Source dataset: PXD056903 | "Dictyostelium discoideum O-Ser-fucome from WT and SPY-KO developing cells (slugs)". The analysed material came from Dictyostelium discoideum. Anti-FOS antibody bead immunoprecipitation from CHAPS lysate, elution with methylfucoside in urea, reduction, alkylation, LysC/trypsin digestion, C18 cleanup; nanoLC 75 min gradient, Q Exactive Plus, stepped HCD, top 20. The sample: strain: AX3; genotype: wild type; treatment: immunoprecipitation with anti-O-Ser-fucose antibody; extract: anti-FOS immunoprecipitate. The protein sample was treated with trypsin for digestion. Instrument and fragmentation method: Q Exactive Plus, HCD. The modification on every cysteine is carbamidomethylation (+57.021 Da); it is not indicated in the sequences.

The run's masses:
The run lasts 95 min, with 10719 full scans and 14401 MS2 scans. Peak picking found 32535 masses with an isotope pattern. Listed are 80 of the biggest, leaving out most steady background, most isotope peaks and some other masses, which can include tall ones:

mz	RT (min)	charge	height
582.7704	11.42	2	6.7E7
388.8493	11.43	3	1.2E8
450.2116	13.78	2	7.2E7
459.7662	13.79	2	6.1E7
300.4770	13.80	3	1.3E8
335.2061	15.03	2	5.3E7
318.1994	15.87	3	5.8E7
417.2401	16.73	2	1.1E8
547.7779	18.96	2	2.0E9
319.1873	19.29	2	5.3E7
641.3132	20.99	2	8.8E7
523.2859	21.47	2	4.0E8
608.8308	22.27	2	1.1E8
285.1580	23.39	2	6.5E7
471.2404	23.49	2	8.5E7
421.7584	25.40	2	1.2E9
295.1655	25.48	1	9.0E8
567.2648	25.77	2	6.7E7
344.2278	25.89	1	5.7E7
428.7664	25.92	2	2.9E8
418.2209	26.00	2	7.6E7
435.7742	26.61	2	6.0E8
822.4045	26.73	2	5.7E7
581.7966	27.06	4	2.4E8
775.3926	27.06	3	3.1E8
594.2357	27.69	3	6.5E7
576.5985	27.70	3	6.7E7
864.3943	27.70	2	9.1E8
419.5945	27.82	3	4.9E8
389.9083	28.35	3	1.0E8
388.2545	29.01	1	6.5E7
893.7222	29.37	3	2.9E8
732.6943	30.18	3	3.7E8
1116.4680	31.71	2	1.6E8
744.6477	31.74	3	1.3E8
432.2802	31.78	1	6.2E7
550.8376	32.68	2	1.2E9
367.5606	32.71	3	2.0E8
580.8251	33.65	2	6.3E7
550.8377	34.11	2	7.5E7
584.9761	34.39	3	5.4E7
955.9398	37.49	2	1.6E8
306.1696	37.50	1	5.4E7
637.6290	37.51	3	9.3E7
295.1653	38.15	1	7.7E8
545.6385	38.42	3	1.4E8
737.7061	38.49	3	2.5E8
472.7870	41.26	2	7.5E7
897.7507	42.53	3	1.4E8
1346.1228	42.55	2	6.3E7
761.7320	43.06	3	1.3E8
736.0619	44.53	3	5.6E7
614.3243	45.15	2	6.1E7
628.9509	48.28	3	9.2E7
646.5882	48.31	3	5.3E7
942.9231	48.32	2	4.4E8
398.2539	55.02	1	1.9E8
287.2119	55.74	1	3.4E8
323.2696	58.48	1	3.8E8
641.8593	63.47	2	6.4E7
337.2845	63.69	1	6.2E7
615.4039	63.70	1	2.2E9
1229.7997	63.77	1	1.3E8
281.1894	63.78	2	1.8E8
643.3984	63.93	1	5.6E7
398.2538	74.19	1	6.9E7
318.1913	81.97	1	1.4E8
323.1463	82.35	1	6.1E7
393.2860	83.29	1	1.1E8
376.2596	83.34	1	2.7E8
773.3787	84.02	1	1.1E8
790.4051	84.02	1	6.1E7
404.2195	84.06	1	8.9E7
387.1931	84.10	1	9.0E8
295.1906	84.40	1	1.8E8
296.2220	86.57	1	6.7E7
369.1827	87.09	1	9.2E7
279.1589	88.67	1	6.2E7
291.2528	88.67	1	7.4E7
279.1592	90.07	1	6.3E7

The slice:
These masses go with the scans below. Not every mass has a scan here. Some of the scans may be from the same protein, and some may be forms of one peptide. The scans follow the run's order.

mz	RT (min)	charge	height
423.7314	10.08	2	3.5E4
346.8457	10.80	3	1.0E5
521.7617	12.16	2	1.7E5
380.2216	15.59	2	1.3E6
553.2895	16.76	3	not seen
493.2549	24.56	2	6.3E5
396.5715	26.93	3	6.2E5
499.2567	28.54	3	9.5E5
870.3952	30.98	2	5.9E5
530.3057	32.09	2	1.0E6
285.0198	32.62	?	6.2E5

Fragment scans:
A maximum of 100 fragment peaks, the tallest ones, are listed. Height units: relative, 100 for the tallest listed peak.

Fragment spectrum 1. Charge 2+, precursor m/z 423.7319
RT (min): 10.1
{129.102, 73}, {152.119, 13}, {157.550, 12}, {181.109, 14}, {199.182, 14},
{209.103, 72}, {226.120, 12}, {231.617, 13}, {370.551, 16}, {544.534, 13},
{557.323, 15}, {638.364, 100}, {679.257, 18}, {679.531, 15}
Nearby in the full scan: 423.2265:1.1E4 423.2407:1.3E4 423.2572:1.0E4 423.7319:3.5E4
Top hit: AHPAPTPR
Confidence: 0.25
Could also be: none in contention
Source protein: Contact site B protein C (csbC, Q558X5), if the peptide is right
Identified fragments: {"y6": 638.36, "b2": 209.10, "a2": 181.11}

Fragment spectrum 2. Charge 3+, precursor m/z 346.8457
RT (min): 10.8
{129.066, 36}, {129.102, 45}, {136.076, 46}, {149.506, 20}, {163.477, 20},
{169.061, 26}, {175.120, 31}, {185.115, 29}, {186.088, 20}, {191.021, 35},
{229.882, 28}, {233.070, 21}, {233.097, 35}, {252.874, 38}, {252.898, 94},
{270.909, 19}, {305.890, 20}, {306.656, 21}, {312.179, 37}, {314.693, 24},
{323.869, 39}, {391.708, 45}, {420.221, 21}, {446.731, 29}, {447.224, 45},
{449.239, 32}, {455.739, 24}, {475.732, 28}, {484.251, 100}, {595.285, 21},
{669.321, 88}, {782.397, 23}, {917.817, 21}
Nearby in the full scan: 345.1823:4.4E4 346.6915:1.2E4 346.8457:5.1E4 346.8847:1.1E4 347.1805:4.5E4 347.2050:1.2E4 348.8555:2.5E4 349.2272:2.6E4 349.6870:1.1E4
Top hit: AGQLGYHHR
Confidence: 0.99
Could also be: none in contention
Source protein: Large ribosomal subunit protein uL3 (rpl3, P34113)
Identified fragments: {"y1": 175.12, "y2": 312.18, "y3": 449.24, "y4²⁺": 306.66, "y5": 669.32, "y6": 782.40, "y6²⁺": 391.71, "y7²⁺": 455.74, "y8²⁺": 484.25, "b2": 129.07, "y4-NH3": 595.29, "y7-NH3²⁺": 447.22, "y8-NH3²⁺": 475.73, "GQ internal": 186.09, "Imm-Y": 136.08}

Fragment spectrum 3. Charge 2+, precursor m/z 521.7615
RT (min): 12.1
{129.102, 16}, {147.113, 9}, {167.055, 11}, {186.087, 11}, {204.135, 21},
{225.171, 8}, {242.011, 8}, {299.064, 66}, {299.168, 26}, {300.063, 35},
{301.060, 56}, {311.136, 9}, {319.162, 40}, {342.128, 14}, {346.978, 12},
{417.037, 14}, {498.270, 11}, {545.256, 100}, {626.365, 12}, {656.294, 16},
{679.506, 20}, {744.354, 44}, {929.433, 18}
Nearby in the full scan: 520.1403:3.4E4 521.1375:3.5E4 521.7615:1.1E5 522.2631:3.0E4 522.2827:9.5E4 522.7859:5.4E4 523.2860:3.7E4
Top hit: IGQAQPEDGK
Confidence: 0.99
Could also be: none in contention
Source protein: Large ribosomal subunit protein uL3 (rpl3, P34113)
Identified fragments: {"y1": 147.11, "y2": 204.14, "y3": 319.16, "y5": 545.26, "y7": 744.35, "y9": 929.43, "b3": 299.17, "b5": 498.27, "y1-H2O": 129.10, "y6-NH3": 656.29, "GQ internal": 186.09, "PED internal": 342.13}

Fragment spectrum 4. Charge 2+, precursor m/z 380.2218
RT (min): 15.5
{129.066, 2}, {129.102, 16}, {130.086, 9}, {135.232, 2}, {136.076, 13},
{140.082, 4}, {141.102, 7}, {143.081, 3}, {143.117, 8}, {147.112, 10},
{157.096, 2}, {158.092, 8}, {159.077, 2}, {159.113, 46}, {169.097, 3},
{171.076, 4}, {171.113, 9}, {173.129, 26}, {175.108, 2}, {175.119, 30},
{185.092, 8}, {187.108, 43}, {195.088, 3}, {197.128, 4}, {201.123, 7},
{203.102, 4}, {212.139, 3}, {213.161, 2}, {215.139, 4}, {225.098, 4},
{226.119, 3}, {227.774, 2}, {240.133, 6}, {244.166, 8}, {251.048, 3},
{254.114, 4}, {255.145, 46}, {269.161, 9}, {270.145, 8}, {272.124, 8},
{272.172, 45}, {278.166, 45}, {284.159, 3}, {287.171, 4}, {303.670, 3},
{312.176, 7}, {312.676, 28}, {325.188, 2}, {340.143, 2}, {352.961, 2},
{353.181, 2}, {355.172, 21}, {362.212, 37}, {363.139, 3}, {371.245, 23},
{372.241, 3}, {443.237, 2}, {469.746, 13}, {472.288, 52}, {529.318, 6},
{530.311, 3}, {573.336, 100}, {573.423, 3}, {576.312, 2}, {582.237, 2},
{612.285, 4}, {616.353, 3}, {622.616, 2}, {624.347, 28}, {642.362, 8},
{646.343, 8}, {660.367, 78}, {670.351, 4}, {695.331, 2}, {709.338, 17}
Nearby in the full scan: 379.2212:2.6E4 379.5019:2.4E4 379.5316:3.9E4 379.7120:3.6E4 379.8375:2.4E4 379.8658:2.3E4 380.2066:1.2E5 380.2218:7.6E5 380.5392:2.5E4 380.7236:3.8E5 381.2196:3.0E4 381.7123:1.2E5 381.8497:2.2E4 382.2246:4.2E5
Top hit: VSTTVPR
Confidence: 0.99
Could also be: none in contention
Source protein: Large ribosomal subunit protein uL3 (rpl3, P34113)
Identified fragments: {"y1": 175.12, "y2": 272.17, "y4": 472.29, "y5": 573.34, "y5²⁺": 287.17, "y6": 660.37, "b2": 187.11, "y1-NH3": 158.09, "y2-NH3": 255.15, "y5-H2O²⁺": 278.17, "y6-H2O": 642.36, "b2-H2O": 169.10, "b3-H2O": 270.15, "a2": 159.11, "TV-CO internal": 173.13, "TT-CO internal": 175.11, "TT-H2O internal": 185.09, "VP internal": 197.13, "TV internal": 201.12, "TT internal": 203.10}

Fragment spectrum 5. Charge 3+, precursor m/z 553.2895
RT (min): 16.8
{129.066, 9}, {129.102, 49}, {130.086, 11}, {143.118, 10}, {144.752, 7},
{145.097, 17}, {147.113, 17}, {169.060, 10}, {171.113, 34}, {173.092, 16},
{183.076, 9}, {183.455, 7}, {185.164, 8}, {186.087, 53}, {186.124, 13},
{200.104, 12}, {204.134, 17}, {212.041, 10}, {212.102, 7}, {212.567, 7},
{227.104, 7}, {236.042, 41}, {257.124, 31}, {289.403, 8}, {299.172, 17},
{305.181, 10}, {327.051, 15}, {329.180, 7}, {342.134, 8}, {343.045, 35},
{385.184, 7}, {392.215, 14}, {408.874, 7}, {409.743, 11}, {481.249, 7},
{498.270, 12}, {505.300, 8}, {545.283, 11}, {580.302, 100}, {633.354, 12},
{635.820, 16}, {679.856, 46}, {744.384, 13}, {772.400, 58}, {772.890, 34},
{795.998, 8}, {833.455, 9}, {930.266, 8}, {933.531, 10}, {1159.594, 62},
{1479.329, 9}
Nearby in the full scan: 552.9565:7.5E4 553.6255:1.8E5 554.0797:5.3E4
Top hit: IGQAQPEDGKQISTGK isolated at M+1
Confidence: 0.99
Could also be: none in contention
Source protein: Large ribosomal subunit protein uL3 (rpl3, P34113)
Identified fragments: {"y1": 147.11, "y2": 204.13, "y3": 305.18, "y4": 392.22, "y5": 505.30, "y6": 633.35, "y8²⁺": 409.74, "y11": 1159.59, "y11²⁺": 580.30, "y13²⁺": 679.86, "y15²⁺": 772.40, "b2": 171.11, "b3": 299.17, "b5": 498.27, "y1-H2O": 129.10, "y1-NH3": 130.09, "y2-H2O": 186.12, "y12-NH3²⁺": 635.82, "b5-NH3": 481.25, "a2": 143.12, "GQ internal": 186.09, "QA internal": 200.10, "PE internal": 227.10, "GQA internal": 257.12, "QIS internal": 329.18, "GQAQ internal": 385.18}

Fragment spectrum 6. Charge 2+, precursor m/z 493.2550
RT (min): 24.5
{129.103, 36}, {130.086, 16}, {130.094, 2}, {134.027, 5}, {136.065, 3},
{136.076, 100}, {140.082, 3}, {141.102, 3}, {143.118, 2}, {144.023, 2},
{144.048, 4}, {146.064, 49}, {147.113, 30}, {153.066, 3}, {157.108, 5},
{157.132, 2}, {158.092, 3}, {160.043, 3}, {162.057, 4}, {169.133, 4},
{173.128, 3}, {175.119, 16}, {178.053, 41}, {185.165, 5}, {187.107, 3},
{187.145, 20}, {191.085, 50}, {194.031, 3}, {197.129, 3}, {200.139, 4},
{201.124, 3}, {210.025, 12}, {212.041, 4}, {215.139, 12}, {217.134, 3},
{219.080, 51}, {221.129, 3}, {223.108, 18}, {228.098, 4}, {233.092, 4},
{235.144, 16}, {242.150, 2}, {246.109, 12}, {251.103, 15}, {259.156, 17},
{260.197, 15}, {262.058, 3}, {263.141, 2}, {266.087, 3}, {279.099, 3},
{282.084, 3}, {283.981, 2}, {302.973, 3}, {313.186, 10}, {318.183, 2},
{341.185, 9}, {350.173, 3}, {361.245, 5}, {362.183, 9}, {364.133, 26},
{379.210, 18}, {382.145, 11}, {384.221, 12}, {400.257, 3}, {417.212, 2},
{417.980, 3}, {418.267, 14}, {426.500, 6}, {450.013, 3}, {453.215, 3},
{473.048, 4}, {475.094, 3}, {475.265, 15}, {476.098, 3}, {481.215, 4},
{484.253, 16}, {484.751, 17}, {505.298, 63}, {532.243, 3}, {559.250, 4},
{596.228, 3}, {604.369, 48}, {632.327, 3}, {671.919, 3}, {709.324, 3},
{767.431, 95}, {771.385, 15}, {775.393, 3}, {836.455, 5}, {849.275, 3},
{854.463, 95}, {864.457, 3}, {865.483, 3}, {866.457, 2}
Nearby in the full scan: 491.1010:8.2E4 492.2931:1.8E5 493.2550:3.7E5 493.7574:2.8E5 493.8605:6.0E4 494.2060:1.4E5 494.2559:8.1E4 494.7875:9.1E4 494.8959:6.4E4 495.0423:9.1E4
Top hit: MSYVSGTIK
Confidence: 0.99
Could also be: none in contention
Source protein: Elongin-C (tceb1, Q54Q05)
Identified fragments: {"y1": 147.11, "y2": 260.20, "y3": 361.25, "y4": 418.27, "y5": 505.30, "y6": 604.37, "y7": 767.43, "y7²⁺": 384.22, "y8": 854.46, "b2": 219.08, "b3": 382.15, "b4": 481.22, "y1-H2O": 129.10, "y1-NH3": 130.09, "y4-H2O": 400.26, "y4-NH3²⁺": 201.12, "y8-H2O": 836.46, "b3-H2O": 364.13, "a2": 191.09, "a4": 453.22, "prec-H2O²⁺": 484.25, "VS internal": 187.11, "TI-CO internal": 187.15, "TI-H2O internal": 197.13, "TI internal": 215.14, "SY-CO internal": 223.11, "SGT-H2O internal": 228.10, "SY-H2O internal": 233.09, "YV-CO internal": 235.14, "SGT internal": 246.11, "SY internal": 251.10, "YV internal": 263.14, "SYV internal": 350.17, "Imm-Y": 136.08, "prec-H2O²⁺+i": 484.75}

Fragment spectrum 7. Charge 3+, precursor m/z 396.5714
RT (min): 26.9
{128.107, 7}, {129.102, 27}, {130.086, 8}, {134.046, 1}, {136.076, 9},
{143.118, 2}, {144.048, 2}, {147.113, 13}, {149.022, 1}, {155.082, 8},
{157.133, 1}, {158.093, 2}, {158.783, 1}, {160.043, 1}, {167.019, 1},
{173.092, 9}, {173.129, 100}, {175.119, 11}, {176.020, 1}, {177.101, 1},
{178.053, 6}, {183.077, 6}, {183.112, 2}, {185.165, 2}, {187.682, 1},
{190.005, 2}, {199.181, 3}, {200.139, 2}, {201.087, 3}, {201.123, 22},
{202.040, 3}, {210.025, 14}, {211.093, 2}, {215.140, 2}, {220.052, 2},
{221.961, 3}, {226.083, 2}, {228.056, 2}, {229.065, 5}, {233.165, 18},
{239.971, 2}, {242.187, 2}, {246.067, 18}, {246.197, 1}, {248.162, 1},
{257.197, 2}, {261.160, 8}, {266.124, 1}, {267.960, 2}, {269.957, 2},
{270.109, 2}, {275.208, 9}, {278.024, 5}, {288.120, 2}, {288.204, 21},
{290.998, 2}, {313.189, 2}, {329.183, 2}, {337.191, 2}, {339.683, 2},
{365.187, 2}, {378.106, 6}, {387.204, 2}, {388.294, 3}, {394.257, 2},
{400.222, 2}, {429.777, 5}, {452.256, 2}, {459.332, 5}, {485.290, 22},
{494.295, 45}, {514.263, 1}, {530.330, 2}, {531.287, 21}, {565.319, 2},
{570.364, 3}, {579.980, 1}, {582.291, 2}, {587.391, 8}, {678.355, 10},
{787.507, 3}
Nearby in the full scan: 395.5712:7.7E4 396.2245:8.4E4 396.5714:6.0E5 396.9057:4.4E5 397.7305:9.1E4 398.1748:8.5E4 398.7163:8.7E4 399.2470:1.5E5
Top hit: SIEASLQAIKK
Confidence: 0.99
Could also be: none in contention
Source protein: Large ribosomal subunit protein uL3 (rpl3, P34113)
Identified fragments: {"y1": 147.11, "y2": 275.21, "y3": 388.29, "y4": 459.33, "y5": 587.39, "y7": 787.51, "y7²⁺": 394.26, "y8²⁺": 429.78, "y9²⁺": 494.30, "b2": 201.12, "y1-H2O": 129.10, "y1-NH3": 130.09, "y2-H2O": 257.20, "y5-NH3": 570.36, "y9-H2O²⁺": 485.29, "b2-H2O": 183.11, "a2": 173.13, "EA-CO internal": 173.09, "EA-H2O internal": 183.08, "EA internal": 201.09, "IK internal": 242.19, "EAS-H2O internal": 270.11, "EAS internal": 288.12, "LQA internal": 313.19, "SLQ internal": 329.18, "ASLQ internal": 400.22}

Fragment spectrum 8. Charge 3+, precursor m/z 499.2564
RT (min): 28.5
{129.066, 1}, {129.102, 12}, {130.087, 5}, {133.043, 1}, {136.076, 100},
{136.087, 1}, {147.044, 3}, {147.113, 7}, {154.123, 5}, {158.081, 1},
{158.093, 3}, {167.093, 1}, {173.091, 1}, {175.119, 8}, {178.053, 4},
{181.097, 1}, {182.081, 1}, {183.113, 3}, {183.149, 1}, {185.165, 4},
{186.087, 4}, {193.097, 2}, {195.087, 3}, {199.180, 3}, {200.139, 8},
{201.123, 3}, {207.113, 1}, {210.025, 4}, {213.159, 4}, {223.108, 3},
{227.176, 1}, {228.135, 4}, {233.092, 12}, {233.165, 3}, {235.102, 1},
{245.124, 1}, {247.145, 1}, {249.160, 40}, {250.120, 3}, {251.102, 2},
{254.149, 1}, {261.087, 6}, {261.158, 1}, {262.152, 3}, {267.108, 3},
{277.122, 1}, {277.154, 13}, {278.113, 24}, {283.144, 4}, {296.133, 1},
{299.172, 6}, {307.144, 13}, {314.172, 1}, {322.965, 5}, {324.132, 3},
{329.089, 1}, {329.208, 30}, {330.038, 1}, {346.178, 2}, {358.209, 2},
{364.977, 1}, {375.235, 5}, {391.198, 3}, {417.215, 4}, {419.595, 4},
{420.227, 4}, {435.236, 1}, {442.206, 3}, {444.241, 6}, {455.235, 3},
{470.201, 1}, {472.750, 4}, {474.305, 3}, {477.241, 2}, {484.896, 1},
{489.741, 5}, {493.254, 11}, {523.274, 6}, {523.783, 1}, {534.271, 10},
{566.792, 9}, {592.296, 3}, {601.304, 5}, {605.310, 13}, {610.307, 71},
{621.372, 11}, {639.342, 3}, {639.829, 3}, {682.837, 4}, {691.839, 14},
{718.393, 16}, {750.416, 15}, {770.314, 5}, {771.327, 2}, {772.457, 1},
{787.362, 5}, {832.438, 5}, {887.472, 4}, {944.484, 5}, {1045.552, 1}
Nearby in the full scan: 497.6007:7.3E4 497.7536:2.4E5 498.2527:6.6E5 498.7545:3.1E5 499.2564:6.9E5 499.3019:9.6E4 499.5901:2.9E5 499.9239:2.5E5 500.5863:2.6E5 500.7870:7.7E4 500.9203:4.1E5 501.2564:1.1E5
Top hit: LYSSTGHEFVLSR
Confidence: 0.99
Could also be: none in contention
Source protein: Elongin-C (tceb1, Q54Q05)
Identified fragments: {"y1": 175.12, "y2": 262.15, "y3": 375.24, "y4": 474.31, "y5": 621.37, "y6": 750.42, "y7": 887.47, "y7²⁺": 444.24, "y8": 944.48, "y8²⁺": 472.75, "y9": 1045.55, "y9²⁺": 523.27, "y10²⁺": 566.79, "y11²⁺": 610.31, "y12²⁺": 691.84, "b2": 277.15, "y1-NH3": 158.09, "y2-NH3": 245.12, "y3-NH3": 358.21, "y7-H2O²⁺": 435.24, "y11-H2O²⁺": 601.30, "y12-H2O²⁺": 682.84, "b3-H2O": 346.18, "a2": 249.16, "prec-H2O³⁺": 493.25, "GH-CO internal": 167.09, "LS-H2O internal": 183.11, "VL-CO internal": 185.17, "GH internal": 195.09, "LS internal": 201.12, "VL internal": 213.16, "YS-CO internal": 223.11, "YS-H2O internal": 233.09, "FV internal": 247.15, "YS internal": 251.10, "HE internal": 267.11, "TGH internal": 296.13, "GHE internal": 324.13, "Imm-Y": 136.08}

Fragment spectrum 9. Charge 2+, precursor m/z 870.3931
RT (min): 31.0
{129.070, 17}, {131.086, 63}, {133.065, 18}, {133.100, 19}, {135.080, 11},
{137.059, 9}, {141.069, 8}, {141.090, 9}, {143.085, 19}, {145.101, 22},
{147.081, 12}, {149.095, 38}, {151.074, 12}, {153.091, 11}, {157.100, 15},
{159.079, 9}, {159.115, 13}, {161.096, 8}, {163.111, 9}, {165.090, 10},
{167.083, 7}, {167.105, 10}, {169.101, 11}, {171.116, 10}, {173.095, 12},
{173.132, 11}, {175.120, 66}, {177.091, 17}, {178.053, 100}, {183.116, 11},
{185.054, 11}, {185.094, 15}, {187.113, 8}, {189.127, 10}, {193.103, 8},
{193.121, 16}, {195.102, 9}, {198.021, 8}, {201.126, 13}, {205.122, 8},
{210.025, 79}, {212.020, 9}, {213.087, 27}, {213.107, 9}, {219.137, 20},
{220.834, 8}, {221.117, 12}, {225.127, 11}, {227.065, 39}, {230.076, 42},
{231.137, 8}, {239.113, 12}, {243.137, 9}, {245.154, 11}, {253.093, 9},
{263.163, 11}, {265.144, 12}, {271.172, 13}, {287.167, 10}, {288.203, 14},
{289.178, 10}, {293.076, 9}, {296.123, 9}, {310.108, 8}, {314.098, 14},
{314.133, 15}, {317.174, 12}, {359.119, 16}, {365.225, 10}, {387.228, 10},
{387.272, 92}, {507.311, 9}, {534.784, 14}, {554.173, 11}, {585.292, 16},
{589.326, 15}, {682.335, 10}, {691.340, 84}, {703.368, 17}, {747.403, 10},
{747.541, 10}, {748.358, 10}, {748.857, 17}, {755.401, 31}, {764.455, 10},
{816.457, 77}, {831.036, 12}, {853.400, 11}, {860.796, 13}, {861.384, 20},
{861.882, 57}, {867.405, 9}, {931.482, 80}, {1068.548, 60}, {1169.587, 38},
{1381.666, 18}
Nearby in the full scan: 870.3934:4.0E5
Top hit: (+42.01)-SDNPDTHDLNSDVLR
Confidence: 0.99
Could also be: none in contention
Source protein: Elongin-C (tceb1, Q54Q05)
Identified fragments: {"y1": 175.12, "y2": 288.20, "y3": 387.27, "y5": 589.33, "y6": 703.37, "y7": 816.46, "y8": 931.48, "y9": 1068.55, "y10": 1169.59, "y10²⁺": 585.29, "y12": 1381.67, "y12²⁺": 691.34, "y13²⁺": 748.36, "b3": 359.12, "y2-NH3": 271.17, "y12-H2O²⁺": 682.34, "b2-H2O": 227.07, "b5-NH3": 554.17, "prec-H2O²⁺": 861.38, "prec-NH3²⁺": 861.88, "PDT-H2O internal": 296.12, "PDT internal": 314.13, "y13²⁺+i": 748.86}

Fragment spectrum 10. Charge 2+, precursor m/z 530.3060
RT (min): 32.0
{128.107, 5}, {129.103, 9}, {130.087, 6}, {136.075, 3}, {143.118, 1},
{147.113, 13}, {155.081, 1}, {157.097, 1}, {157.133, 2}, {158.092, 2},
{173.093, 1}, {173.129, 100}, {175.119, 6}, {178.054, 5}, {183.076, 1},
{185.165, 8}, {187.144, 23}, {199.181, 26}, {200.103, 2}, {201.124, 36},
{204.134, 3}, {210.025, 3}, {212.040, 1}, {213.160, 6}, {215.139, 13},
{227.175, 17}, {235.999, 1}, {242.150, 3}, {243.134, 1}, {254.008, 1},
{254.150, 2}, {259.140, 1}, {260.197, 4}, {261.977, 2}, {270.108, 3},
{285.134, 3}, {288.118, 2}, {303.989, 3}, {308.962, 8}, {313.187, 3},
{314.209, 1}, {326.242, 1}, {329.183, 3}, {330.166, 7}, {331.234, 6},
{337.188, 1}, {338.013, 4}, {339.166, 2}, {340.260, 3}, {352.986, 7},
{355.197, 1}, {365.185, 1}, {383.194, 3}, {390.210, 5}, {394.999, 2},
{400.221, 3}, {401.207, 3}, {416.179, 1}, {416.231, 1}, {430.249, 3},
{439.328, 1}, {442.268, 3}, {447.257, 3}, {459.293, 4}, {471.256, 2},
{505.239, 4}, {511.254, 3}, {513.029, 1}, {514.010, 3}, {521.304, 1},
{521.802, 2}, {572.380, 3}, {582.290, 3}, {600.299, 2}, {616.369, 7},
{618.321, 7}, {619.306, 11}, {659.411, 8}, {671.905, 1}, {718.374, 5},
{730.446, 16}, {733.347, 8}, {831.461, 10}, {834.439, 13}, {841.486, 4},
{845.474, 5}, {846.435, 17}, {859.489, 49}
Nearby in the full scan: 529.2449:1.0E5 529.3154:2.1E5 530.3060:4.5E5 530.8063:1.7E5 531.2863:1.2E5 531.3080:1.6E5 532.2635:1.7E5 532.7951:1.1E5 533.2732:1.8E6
Compared with scan 7, this peptide measures about 128.09 Da lighter. Recurring here: scan 7's b2 and y1. Moved by the same mass, divided by the ion's charge: that scan's y3 to 260.20 (y2 here), y4 to 331.23 (y3 here), y5 to 459.29 (y4 here), y7 to 659.41 (y6 here), y9²⁺ to 430.25 (y8²⁺ here).
Top hit: SIEASLQAIK
Confidence: 0.99
Could also be: none in contention
Source protein: Large ribosomal subunit protein uL3 (rpl3, P34113)
Identified fragments: {"y1": 147.11, "y2": 260.20, "y3": 331.23, "y4": 459.29, "y5": 572.38, "y6": 659.41, "y7": 730.45, "y8": 859.49, "y8²⁺": 430.25, "b2": 201.12, "b3": 330.17, "b4": 401.21, "y1-H2O": 129.10, "y1-NH3": 130.09, "y3-NH3": 314.21, "y4-NH3": 442.27, "y8-H2O": 841.49, "b4-H2O": 383.19, "a2": 173.13, "prec-H2O²⁺": 521.30, "QA internal": 200.10, "IE-CO internal": 215.14, "LQ internal": 242.15, "IE internal": 243.13, "EAS-H2O internal": 270.11, "EAS internal": 288.12, "LQA internal": 313.19, "SLQ internal": 329.18, "ASLQ internal": 400.22}

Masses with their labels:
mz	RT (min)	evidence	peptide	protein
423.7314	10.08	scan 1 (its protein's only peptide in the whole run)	AHPAPTPR (only a guess)	csbC, if the peptide is right (rests on one peptide)
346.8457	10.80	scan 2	AGQLGYHHR	rpl3
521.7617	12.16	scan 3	IGQAQPEDGK	rpl3
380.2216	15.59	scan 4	VSTTVPR	rpl3
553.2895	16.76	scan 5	IGQAQPEDGKQISTGK isolated at M+1	rpl3
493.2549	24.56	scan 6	MSYVSGTIK	tceb1
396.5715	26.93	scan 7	SIEASLQAIKK	rpl3
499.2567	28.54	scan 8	LYSSTGHEFVLSR	tceb1
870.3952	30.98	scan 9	(+42.01)-SDNPDTHDLNSDVLR	tceb1
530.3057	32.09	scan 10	SIEASLQAIK	rpl3
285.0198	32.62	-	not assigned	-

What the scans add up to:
- Scans 2, 3, 4, 5, 7 and 10: 6 peptides of Large ribosomal subunit protein uL3 (rpl3, P34113). These scans cover residues 146-156, 263-278 and 288-303 of its 398 residues.
- Scans 6, 8 and 9: 3 peptides of Elongin-C (tceb1, Q54Q05). These scans cover residues 2-29 and 31-39 of its 109 residues.